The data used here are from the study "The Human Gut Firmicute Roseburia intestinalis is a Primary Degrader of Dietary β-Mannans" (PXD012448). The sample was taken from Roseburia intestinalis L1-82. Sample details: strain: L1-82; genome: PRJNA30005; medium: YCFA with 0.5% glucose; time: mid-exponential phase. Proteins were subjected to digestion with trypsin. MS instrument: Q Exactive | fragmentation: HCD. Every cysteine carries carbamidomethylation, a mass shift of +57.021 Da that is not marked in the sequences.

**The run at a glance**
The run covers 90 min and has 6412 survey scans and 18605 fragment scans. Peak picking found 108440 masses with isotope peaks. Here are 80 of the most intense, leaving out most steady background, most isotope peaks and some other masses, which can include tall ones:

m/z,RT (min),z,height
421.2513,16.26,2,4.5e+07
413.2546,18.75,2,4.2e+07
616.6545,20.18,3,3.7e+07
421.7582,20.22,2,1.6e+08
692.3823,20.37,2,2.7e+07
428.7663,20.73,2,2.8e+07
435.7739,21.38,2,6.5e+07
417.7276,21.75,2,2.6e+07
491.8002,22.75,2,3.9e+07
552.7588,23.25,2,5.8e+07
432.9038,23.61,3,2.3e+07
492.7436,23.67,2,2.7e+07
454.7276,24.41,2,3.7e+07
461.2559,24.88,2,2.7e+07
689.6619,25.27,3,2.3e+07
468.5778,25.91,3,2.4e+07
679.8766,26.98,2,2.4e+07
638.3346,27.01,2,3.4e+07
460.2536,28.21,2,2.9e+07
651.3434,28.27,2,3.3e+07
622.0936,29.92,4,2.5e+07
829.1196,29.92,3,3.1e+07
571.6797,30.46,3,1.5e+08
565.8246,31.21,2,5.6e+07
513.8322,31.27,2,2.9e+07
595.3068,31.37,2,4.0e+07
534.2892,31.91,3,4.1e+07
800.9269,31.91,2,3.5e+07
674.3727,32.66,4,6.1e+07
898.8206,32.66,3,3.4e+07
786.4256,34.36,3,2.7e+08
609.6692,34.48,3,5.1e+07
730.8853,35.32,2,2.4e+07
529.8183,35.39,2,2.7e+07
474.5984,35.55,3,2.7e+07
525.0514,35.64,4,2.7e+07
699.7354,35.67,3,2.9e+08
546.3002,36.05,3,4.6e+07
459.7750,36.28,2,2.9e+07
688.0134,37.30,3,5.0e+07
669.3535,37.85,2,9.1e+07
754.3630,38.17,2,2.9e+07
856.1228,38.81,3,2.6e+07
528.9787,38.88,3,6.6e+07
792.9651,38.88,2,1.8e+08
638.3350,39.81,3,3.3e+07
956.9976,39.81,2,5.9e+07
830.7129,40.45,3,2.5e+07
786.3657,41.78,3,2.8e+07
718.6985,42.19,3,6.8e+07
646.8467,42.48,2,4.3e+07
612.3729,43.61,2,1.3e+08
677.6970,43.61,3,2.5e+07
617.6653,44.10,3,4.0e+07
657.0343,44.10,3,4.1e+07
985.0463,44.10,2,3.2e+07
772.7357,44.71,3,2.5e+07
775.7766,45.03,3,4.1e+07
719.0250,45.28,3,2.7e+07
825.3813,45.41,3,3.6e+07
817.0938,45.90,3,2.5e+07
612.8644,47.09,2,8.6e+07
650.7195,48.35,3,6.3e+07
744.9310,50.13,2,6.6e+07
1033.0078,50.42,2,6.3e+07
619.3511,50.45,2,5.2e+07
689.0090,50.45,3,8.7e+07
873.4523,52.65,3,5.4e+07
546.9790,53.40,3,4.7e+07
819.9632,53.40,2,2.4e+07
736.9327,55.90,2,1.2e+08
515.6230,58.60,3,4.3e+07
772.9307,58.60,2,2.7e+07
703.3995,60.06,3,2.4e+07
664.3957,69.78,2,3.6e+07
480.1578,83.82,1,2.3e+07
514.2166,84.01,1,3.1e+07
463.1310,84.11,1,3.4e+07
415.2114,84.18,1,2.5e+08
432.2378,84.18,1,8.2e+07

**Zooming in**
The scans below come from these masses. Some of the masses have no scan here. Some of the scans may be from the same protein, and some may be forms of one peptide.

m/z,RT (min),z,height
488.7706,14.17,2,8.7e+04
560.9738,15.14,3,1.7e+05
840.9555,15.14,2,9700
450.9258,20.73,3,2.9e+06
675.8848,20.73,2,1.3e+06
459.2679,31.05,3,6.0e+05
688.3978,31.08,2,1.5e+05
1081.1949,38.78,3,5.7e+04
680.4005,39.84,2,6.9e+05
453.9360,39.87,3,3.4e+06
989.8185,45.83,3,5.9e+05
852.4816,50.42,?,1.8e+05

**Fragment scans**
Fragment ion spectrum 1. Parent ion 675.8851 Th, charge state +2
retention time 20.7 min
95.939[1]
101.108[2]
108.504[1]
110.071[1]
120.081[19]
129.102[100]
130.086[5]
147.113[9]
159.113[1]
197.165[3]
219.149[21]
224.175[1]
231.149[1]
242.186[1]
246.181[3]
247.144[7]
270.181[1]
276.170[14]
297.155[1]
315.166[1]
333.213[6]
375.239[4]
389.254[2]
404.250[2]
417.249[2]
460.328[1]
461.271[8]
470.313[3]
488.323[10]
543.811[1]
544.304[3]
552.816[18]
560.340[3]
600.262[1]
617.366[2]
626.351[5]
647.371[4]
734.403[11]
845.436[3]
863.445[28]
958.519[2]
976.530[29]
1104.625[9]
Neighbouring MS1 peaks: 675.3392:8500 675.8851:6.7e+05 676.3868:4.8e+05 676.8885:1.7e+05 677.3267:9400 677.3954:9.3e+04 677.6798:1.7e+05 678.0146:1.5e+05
Top candidate: VFKIESSVGASVK - secure, 99%
Protein: Biotin-requiring enzyme (RIL182_02106, C7GDI7)
Fragment assignments: 101.11 is immonium K, 120.08 is immonium F, 129.10 is y1-18, 130.09 is y1-17, 147.11 is y1, 219.15 is a2, 242.19 is KI internal, 246.18 is y2, 247.14 is b2, 276.17 is FK internal, 315.17 is SVGA internal, 333.21 is y3, 375.24 is b3, 389.25 is FKI internal, 404.25 is y4, 460.33 is a4, 461.27 is y5, 470.31 is b4-18, 488.32 is b4, 543.81 is y11-18^2, 552.82 is y11^2, 560.34 is y6, 617.37 is b5, 626.35 is y12^2, 647.37 is y7, 734.40 is y8, 845.44 is y9-18, 863.45 is y9, 958.52 is y10-18, 976.53 is y10, 1104.63 is y11

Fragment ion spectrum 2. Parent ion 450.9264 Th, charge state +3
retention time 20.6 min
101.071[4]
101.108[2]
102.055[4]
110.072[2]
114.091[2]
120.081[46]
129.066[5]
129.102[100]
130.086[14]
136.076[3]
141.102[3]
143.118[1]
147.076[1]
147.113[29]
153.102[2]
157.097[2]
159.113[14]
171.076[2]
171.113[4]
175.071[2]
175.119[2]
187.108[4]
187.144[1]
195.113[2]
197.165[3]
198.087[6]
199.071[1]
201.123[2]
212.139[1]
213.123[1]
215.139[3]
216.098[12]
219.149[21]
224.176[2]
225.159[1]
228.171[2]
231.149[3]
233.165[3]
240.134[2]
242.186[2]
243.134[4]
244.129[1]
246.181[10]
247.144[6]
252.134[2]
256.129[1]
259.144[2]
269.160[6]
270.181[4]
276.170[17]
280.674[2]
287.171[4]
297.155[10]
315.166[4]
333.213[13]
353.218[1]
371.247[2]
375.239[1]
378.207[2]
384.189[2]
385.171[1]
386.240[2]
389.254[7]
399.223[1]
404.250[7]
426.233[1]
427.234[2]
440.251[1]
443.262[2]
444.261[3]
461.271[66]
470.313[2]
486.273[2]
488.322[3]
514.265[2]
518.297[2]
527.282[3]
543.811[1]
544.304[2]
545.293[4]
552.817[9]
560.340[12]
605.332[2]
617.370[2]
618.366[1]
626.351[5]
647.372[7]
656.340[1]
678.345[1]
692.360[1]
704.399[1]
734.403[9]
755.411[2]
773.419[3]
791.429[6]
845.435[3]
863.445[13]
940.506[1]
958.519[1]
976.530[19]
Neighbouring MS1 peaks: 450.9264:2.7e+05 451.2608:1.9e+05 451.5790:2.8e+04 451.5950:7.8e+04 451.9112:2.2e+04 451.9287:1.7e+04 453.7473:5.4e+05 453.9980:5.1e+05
Same neutral mass as scan 1, at another charge and at about the same time. Recurring here: scan 1's y5, y6, y7, y8, y9, y10, y11^2 and y12^2.
Top candidate: VFKIESSVGASVK - secure, 99%
Protein: Biotin-requiring enzyme (RIL182_02106, C7GDI7)
Fragment assignments: 101.07 is GA-28 internal, 101.11 is immonium K, 102.06 is immonium E, 120.08 is immonium F, 129.07 is GA internal, 129.10 is y1-18, 130.09 is y1-17, 147.08 is SS-28 internal, 147.11 is y1, 157.10 is VG internal, 159.11 is SV-28 internal, 175.07 is SS internal, 187.11 is SV internal, 198.09 is GAS-18 internal, 215.14 is IE-28 internal, 216.10 is GAS internal, 219.15 is a2, 228.17 is y2-18, 242.19 is KI internal, 243.13 is IE internal, 244.13 is SVG internal, 246.18 is y2, 247.14 is b2, 276.17 is FK internal, 280.67 is y6^2, 315.17 is SVGA internal, 333.21 is y3, 375.24 is b3, 386.24 is y4-18, 389.25 is FKI internal, 404.25 is y4, 443.26 is y5-18, 461.27 is y5, 470.31 is b4-18, 488.32 is b4, 518.30 is FKIE internal, 543.81 is y11-18^2, 552.82 is y11^2, 560.34 is y6, 617.37 is b5, 626.35 is y12^2, 647.37 is y7, 704.40 is b6, 734.40 is y8, 773.42 is b7-18, 791.43 is b7, 845.44 is y9-18, 863.45 is y9, 958.52 is y10-18, 976.53 is y10

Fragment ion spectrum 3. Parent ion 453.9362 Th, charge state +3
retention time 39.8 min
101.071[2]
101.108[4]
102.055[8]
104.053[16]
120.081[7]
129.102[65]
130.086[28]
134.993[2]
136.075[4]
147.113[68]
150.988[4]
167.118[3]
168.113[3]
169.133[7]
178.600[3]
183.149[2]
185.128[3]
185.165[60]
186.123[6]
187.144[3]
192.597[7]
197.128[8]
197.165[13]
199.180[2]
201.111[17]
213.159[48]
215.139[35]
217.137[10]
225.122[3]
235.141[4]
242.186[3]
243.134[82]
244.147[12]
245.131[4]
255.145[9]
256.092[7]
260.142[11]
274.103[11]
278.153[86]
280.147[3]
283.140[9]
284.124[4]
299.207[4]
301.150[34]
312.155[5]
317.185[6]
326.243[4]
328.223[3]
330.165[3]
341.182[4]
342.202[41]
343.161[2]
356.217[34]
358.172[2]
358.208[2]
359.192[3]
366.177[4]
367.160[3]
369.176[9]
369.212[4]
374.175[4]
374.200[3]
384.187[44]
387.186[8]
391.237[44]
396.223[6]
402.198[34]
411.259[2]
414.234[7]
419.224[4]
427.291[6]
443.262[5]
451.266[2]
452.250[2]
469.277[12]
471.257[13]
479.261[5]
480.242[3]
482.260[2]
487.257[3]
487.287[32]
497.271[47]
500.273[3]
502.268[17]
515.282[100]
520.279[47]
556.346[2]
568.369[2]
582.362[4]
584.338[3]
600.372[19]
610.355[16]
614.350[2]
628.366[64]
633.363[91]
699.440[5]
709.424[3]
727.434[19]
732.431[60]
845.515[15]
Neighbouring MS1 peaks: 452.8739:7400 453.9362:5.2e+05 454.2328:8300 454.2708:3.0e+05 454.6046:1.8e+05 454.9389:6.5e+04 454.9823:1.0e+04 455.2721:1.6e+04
Top candidate: KGDTILVLEIMK - secure, 99%
Protein: Biotin-requiring enzyme (RIL182_02106, C7GDI7)
Fragment assignments: 101.11 is a1, 102.06 is immonium E, 104.05 is immonium M, 129.10 is y1-18, 130.09 is y1-17, 147.11 is y1, 168.11 is b2-18, 185.17 is LV-28 internal, 186.12 is b2, 187.14 is TI-28 internal, 192.60 is b4-18^2, 197.13 is TI-18 internal, 213.16 is LV internal, 215.14 is TI internal, 217.14 is IM-28 internal, 225.12 is LE-18 internal, 243.13 is LE internal, 245.13 is IM internal, 256.09 is GDT-18 internal, 260.14 is y2-18, 274.10 is GDT internal, 278.15 is y2, 283.14 is b3-18, 284.12 is b3-17, 301.15 is b3, 312.16 is DTI-18 internal, 317.19 is y5^2, 326.24 is ILV internal, 328.22 is TIL internal, 330.17 is DTI internal, 342.20 is VLE internal, 356.22 is LEI internal, 358.21 is y6-17^2, 374.18 is EIM internal, 374.20 is a4, 384.19 is b4-18, 387.19 is GDTI internal, 391.24 is y3, 402.20 is b4, 427.29 is TILV internal, 487.26 is LEIM internal, 487.29 is a5, 497.27 is b5-18, 502.27 is y4-18, 515.28 is b5, 520.28 is y4, 600.37 is a6, 610.36 is b6-18, 628.37 is b6, 633.36 is y5, 699.44 is a7, 709.42 is b7-18, 727.43 is b7, 732.43 is y6, 845.52 is y7

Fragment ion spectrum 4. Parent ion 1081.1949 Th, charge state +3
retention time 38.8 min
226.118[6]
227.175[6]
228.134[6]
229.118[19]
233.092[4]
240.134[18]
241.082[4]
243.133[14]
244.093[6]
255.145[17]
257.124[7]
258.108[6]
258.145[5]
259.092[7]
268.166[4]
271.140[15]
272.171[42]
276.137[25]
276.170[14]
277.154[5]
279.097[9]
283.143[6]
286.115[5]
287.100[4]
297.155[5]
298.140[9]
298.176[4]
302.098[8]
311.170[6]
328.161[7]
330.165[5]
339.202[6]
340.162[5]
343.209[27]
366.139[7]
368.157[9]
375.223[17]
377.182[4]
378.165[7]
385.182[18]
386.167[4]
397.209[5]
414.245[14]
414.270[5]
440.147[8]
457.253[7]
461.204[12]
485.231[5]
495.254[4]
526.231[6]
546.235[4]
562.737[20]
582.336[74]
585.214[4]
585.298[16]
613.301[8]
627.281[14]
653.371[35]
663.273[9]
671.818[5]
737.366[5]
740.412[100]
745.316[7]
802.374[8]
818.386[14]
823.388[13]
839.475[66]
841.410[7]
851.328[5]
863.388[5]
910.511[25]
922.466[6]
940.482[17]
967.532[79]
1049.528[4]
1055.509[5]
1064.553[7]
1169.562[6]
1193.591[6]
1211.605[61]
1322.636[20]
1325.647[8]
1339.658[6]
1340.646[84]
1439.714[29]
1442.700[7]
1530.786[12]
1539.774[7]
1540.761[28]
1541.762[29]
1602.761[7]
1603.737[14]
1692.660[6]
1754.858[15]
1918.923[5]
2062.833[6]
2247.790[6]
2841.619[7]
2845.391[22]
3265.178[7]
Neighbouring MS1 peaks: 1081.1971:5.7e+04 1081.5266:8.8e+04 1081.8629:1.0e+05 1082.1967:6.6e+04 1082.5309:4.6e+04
Top candidate: M[+15.9949]KSYTITVNGNVYDVTVEEN[+0.9840]GAVSAPAAAPR - secure, 98%
Protein: Biotin-requiring enzyme (RIL182_02106, C7GDI7)
Fragment assignments: 228.13 is GAV internal, 229.12 is VE internal, 240.13 is APA internal, 241.08 is EE-18 internal, 244.09 is N[+0.9840]GA internal, 255.15 is y2-17, 258.15 is AVS internal, 259.09 is EE internal, 271.14 is VNG internal, 272.17 is y2, 276.14 is b2, 279.10 is YD internal, 286.12 is NGN internal, 302.10 is EN[+0.9840]G internal, 311.17 is APAA internal, 330.17 is TVE internal, 343.21 is y3, 377.18 is NVY internal, 378.17 is VYD internal, 385.18 is VNGN internal, 414.25 is y4, 526.23 is b4, 582.34 is y6, 613.30 is b11^2, 627.28 is b5, 653.37 is y7, 740.41 is y8, 839.48 is y9, 841.41 is b7, 910.51 is y10, 922.47 is b8-18, 940.48 is b8, 967.53 is y11, 1064.55 is y12-18, 1193.59 is y13-18, 1211.61 is y13, 1322.64 is y14-18, 1340.65 is y14, 1439.71 is y15, 1540.76 is y16, 1541.76 is y16 isotope, 1602.76 is b14, 1754.86 is y18

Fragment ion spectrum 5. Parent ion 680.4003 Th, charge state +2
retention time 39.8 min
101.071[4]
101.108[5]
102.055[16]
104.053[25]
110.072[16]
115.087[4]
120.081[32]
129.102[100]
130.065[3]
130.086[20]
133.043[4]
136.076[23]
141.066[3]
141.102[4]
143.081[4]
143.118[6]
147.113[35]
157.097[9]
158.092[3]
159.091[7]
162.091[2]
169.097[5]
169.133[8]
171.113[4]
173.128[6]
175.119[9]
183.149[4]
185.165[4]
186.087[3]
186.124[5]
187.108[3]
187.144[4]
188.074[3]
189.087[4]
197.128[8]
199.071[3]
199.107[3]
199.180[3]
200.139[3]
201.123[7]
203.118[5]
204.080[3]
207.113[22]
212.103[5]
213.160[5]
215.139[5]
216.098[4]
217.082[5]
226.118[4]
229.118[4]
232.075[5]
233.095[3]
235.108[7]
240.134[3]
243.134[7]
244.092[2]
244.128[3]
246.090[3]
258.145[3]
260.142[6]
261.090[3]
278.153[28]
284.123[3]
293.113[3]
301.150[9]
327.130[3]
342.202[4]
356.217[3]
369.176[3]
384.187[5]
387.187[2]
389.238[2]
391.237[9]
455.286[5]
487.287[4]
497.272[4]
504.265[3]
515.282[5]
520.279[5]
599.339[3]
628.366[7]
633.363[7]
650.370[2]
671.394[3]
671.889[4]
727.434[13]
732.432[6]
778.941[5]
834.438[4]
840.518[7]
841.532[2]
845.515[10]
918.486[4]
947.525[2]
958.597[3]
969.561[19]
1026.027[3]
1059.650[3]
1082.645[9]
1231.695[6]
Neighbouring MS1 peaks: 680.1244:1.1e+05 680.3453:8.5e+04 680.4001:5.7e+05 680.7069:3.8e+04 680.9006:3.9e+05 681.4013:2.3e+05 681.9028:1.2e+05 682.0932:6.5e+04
Same neutral mass as scan 3, at another charge and at about the same time. Shared peaks include that scan's b7, y1, y2, y3, y4, y5, y6 and y7.
Top candidate: KGDTILVLEIMK - secure, 99%
Protein: Biotin-requiring enzyme (RIL182_02106, C7GDI7)
Fragment assignments: 101.11 is a1, 102.06 is immonium E, 104.05 is immonium M, 129.10 is y1-18, 130.09 is y1-17, 147.11 is y1, 169.10 is b2-17, 186.12 is b2, 260.14 is y2-18, 278.15 is y2, 284.12 is b3-17, 301.15 is b3, 342.20 is VLE internal, 356.22 is LEI internal, 384.19 is b4-18, 387.19 is GDTI internal, 391.24 is y3, 455.29 is LVLE internal, 487.29 is a5, 497.27 is b5-18, 515.28 is b5, 520.28 is y4, 628.37 is b6, 633.36 is y5, 671.39 is precursor-18^2, 671.89 is precursor-17^2, 727.43 is b7, 732.43 is y6, 840.52 is b8, 845.52 is y7, 958.60 is y8, 969.56 is b9, 1059.65 is y9, 1082.65 is b10, 1231.70 is y11

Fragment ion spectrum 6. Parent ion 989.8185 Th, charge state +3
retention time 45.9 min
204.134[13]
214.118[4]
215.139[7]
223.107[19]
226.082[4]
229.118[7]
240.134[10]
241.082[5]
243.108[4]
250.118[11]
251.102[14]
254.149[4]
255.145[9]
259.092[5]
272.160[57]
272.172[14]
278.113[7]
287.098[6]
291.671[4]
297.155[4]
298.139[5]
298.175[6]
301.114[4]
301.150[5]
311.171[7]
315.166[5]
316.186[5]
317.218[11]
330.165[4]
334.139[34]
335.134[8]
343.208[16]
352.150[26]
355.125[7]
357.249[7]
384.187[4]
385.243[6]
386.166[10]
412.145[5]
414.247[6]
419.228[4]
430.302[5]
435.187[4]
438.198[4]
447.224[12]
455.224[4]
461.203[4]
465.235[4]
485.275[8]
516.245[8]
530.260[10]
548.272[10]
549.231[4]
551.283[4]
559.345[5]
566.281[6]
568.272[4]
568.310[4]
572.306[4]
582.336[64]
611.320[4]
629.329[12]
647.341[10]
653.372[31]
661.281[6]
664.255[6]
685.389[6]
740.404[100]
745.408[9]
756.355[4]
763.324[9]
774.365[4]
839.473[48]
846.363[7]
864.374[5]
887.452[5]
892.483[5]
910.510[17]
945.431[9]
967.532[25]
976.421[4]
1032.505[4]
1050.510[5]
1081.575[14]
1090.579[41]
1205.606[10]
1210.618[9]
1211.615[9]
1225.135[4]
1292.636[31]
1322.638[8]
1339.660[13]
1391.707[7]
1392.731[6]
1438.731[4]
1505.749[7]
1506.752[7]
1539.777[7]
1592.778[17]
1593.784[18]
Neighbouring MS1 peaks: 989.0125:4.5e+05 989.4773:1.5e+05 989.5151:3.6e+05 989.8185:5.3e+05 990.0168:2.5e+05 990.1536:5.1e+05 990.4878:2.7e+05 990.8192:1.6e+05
Top candidate: SYTITVN[+0.9840]GNVYDVTVEENGAVSAPAAAPR isolated at M+1 - favoured, 70%; else SYTITVNGN[+0.9840]VYDVTVEENGAVSAPAAAPR isolated at M+1 - outside chance, 20%
Protein: Biotin-requiring enzyme (RIL182_02106, C7GDI7)
Fragment assignments, taking the likeliest candidate: 214.12 is NV internal, 215.14 is TI internal, 223.11 is a2, 229.12 is VE internal, 240.13 is APA internal, 241.08 is EE-18 internal, 243.11 is NGA internal, 251.10 is b2, 255.15 is y2-17, 259.09 is EE internal, 272.17 is y2, 287.10 is N[+0.9840]GN internal, 291.67 is y6^2, 298.18 is TIT-18 internal, 301.11 is ENG internal, 311.17 is APAA internal, 315.17 is GAVS internal, 316.19 is TIT internal, 330.17 is TVE internal, 334.14 is b3-18, 343.21 is y3, 352.15 is b3, 386.17 is VN[+0.9840]GN internal, 414.25 is y4, 447.22 is b4-18, 465.24 is b4, 548.27 is b5-18, 566.28 is b5, 582.34 is y6, 647.34 is b6-18, 653.37 is y7, 740.40 is y8, 839.47 is y9, 910.51 is y10, 967.53 is y11, 1032.51 is b10-18, 1050.51 is b10, 1081.58 is y12, 1210.62 is y13, 1211.62 is y13 isotope, 1322.64 is y14-17, 1339.66 is y14, 1438.73 is y15, 1539.78 is y16

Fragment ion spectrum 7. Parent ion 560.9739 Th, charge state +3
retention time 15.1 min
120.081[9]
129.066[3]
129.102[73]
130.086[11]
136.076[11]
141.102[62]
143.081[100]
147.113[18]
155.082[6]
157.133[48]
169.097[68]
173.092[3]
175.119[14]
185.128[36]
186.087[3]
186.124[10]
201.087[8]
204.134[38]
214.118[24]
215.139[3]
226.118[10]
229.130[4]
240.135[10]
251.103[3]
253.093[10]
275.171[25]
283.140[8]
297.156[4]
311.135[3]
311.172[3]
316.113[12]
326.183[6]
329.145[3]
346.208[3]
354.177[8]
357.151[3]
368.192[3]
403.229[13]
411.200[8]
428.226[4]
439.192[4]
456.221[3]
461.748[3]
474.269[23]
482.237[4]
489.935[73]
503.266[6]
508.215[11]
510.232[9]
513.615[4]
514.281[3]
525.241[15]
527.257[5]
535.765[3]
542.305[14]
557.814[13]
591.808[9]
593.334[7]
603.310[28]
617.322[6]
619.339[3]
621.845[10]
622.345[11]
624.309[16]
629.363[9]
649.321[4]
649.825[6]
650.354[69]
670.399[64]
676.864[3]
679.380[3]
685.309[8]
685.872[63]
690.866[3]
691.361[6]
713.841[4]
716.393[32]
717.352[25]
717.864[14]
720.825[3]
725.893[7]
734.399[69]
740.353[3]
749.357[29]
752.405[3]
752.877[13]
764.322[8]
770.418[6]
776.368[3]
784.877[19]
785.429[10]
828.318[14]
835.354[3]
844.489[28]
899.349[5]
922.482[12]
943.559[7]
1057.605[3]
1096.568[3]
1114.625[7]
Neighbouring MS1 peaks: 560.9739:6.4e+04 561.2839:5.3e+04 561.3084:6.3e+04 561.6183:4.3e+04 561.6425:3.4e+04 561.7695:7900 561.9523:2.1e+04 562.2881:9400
Top candidate: AAAPAGGAGNVKIEAGAAGK - secure, 99%
Protein: Biotin-requiring enzyme (RIL182_02106, C7GDI7)
Fragment assignments: 129.07 is AG internal, 129.10 is y1-18, 130.09 is y1-17, 141.10 is AP-28 internal, 143.08 is b2, 147.11 is y1, 169.10 is AP internal, 173.09 is EA-28 internal, 186.09 is AGG internal, 186.12 is a3, 201.09 is EA internal, 204.13 is y2, 214.12 is b3, 226.12 is PAG internal, 240.14 is AAP internal, 275.17 is y3, 283.14 is PAGG internal, 297.16 is APAG internal, 311.17 is b4, 329.15 is EAGA internal, 346.21 is y4, 354.18 is PAGGA internal, 403.23 is y5, 411.20 is PAGGAG internal, 474.27 is y6, 489.94 is y17^3, 513.62 is y18^3, 557.81 is y12^2, 593.33 is y13^2, 603.31 is y7, 621.85 is y14^2, 622.35 is y14^2 isotope, 624.31 is b9, 650.35 is y15^2, 676.86 is y16-18^2, 685.87 is y16^2, 716.39 is y8, 734.40 is y17^2, 844.49 is y9, 943.56 is y10, 1057.61 is y11, 1114.63 is y12

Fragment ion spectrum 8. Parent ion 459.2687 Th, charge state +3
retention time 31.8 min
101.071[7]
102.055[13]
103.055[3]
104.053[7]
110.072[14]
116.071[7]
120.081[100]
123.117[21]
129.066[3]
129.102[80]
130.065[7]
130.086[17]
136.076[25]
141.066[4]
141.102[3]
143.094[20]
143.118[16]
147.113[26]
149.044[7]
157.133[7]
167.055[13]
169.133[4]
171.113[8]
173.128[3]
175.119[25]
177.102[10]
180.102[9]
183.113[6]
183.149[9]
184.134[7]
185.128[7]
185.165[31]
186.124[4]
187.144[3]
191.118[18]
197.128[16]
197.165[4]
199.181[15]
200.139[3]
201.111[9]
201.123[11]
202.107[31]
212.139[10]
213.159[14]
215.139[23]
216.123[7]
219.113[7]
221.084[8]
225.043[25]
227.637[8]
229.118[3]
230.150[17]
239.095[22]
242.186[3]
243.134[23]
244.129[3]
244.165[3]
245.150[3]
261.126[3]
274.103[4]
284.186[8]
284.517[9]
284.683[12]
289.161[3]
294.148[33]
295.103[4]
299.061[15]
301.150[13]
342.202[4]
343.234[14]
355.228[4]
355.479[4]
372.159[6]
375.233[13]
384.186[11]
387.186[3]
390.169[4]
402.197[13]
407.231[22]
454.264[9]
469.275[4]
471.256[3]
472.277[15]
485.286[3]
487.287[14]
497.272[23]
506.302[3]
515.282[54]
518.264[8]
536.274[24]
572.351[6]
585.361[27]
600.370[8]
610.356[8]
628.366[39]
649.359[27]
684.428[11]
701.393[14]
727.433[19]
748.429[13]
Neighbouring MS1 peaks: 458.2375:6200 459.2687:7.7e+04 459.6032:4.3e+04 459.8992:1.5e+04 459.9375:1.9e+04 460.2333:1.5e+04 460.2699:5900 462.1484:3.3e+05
Compared with scan 3, this peptide measures about 16.00 Da heavier. Recurring here: scan 3's b2, b3, b4, b5, b6, b7 and y1. Shifted by that mass: scan 3's y2 to 294.15, y3 to 407.23, y4 to 536.27, y5 to 649.36, y6 to 748.43.
Top candidate: KGDTILVLEIM[+15.9949]K - secure, 99%
Protein: Biotin-requiring enzyme (RIL182_02106, C7GDI7)
Fragment assignments: 102.06 is immonium E, 104.05 is immonium M, 129.10 is y1-18, 130.09 is y1-17, 147.11 is y1, 186.12 is b2, 230.15 is y2-64, 274.10 is GDT internal, 294.15 is y2, 301.15 is b3, 342.20 is VLE internal, 343.23 is y3-64, 372.16 is EIM[+15.9949]-18 internal, 384.19 is b4-18, 387.19 is GDTI internal, 390.17 is EIM[+15.9949] internal, 402.20 is b4, 407.23 is y3, 472.28 is y4-64, 485.29 is b9^2, 487.29 is a5, 497.27 is b5-18, 515.28 is b5, 518.26 is y4-18, 536.27 is y4, 585.36 is y5-64, 600.37 is a6, 610.36 is b6-18, 628.37 is b6, 649.36 is y5, 684.43 is y6-64, 727.43 is b7, 748.43 is y6

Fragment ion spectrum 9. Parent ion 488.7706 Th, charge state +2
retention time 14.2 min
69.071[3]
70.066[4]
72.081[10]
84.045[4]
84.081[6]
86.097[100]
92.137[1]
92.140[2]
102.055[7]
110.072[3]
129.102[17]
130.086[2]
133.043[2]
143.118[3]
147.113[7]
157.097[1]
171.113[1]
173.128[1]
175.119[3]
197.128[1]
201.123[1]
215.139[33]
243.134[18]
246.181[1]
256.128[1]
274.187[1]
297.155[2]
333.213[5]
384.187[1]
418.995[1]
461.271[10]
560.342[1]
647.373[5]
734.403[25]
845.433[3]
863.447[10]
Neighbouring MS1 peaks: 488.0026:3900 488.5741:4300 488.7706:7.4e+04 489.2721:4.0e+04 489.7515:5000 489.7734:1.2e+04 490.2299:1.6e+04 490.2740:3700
Against scan 1, this peptide measures about 374.23 Da lighter. Recurring here: that scan's y1, y2, y3, y5, y6, y7, y8 and y9. Shifted by that mass: that scan's b5 to 243.13 (b2 here).
Top candidate: IESSVGASVK - secure, 99%
Protein: Biotin-requiring enzyme (RIL182_02106, C7GDI7)
Fragment assignments: 72.08 is immonium V, 84.05 is immonium E-18, 84.08 is immonium K-17, 86.10 is immonium L/I, 102.06 is immonium E, 129.10 is y1-18, 130.09 is y1-17, 147.11 is y1, 157.10 is VG internal, 215.14 is a2, 243.13 is b2, 246.18 is y2, 333.21 is y3, 461.27 is y5, 560.34 is y6, 647.37 is y7, 734.40 is y8, 845.43 is y9-18, 863.45 is y9

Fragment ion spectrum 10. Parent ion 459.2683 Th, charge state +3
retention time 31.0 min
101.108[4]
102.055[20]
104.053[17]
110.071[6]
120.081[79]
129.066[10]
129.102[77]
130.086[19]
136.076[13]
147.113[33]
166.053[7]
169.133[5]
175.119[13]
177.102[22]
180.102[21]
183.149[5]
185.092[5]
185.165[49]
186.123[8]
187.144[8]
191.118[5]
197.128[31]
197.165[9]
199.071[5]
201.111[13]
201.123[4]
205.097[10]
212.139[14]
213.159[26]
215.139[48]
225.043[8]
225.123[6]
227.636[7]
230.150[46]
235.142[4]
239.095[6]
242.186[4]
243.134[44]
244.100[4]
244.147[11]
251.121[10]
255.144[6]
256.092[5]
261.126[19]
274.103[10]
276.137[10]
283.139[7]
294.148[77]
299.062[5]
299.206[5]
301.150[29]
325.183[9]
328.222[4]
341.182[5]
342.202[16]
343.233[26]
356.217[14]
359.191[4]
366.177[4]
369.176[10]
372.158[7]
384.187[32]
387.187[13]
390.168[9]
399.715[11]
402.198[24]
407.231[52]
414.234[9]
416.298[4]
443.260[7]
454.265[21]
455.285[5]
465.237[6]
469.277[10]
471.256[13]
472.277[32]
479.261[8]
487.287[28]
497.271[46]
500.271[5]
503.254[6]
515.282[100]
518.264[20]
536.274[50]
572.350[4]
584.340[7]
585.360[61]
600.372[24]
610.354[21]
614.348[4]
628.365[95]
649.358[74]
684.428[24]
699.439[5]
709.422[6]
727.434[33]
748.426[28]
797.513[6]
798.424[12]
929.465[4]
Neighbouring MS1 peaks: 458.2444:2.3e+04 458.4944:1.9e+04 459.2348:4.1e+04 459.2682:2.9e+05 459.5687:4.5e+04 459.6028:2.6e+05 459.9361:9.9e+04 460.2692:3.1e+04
The same precursor as scan 8. The peaks in common include that scan's b6, b7, y1, y2, y3, y4, y5 and y6.
Top candidate: KGDTILVLEIM[+15.9949]K - secure, 99%
Protein: Biotin-requiring enzyme (RIL182_02106, C7GDI7)
Fragment assignments: 101.11 is a1, 102.06 is immonium E, 104.05 is immonium M, 129.10 is y1-18, 130.09 is y1-17, 147.11 is y1, 185.17 is LV-28 internal, 186.12 is b2, 187.14 is TI-28 internal, 197.13 is TI-18 internal, 213.16 is LV internal, 215.14 is TI internal, 225.12 is LE-18 internal, 230.15 is y2-64, 243.13 is LE internal, 256.09 is GDT-18 internal, 261.13 is IM[+15.9949] internal, 274.10 is GDT internal, 276.14 is y2-18, 283.14 is b3-18, 294.15 is y2, 301.15 is b3, 325.18 is y5^2, 328.22 is TIL internal, 342.20 is VLE internal, 343.23 is y3-64, 356.22 is LEI internal, 372.16 is EIM[+15.9949]-18 internal, 384.19 is b4-18, 387.19 is GDTI internal, 390.17 is EIM[+15.9949] internal, 402.20 is b4, 407.23 is y3, 455.29 is LVLE internal, 472.28 is y4-64, 487.29 is a5, 497.27 is b5-18, 503.25 is LEIM[+15.9949] internal, 515.28 is b5, 518.26 is y4-18, 536.27 is y4, 585.36 is y5-64, 600.37 is a6, 610.35 is b6-18, 628.37 is b6, 649.36 is y5, 684.43 is y6-64, 699.44 is a7, 709.42 is b7-18, 727.43 is b7, 748.43 is y6, 797.51 is y7-64

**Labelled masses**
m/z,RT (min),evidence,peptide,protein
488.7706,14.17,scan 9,IESSVGASVK,Biotin-requiring enzyme (C7GDI7)
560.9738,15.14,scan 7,AAAPAGGAGNVKIEAGAAGK,Biotin-requiring enzyme (C7GDI7)
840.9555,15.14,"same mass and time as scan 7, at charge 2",AAAPAGGAGNVKIEAGAAGK,Biotin-requiring enzyme (C7GDI7)
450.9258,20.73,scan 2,VFKIESSVGASVK,Biotin-requiring enzyme (C7GDI7)
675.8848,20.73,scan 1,VFKIESSVGASVK,Biotin-requiring enzyme (C7GDI7)
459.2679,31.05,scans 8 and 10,KGDTILVLEIM[+15.9949]K,Biotin-requiring enzyme (C7GDI7)
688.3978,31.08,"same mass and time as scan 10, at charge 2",KGDTILVLEIM[+15.9949]K,Biotin-requiring enzyme (C7GDI7)
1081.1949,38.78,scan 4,M[+15.9949]KSYTITVNGNVYDVTVEEN[+0.9840]GAVSAPAAAPR,Biotin-requiring enzyme (C7GDI7)
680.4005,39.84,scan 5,KGDTILVLEIMK,Biotin-requiring enzyme (C7GDI7)
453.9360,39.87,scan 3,KGDTILVLEIMK,Biotin-requiring enzyme (C7GDI7)
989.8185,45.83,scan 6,SYTITVN[+0.9840]GNVYDVTVEENGAVSAPAAAPR isolated at M+1 (uncertain),Biotin-requiring enzyme (C7GDI7)
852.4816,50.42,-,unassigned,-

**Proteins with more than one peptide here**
- Scans 1, 2, 3, 4, 5, 6, 7, 8, 9 and 10: 6 peptides of Biotin-requiring enzyme (RIL182_02106, C7GDI7). These scans cover residues 1-31 and 44-88 of its 123 residues.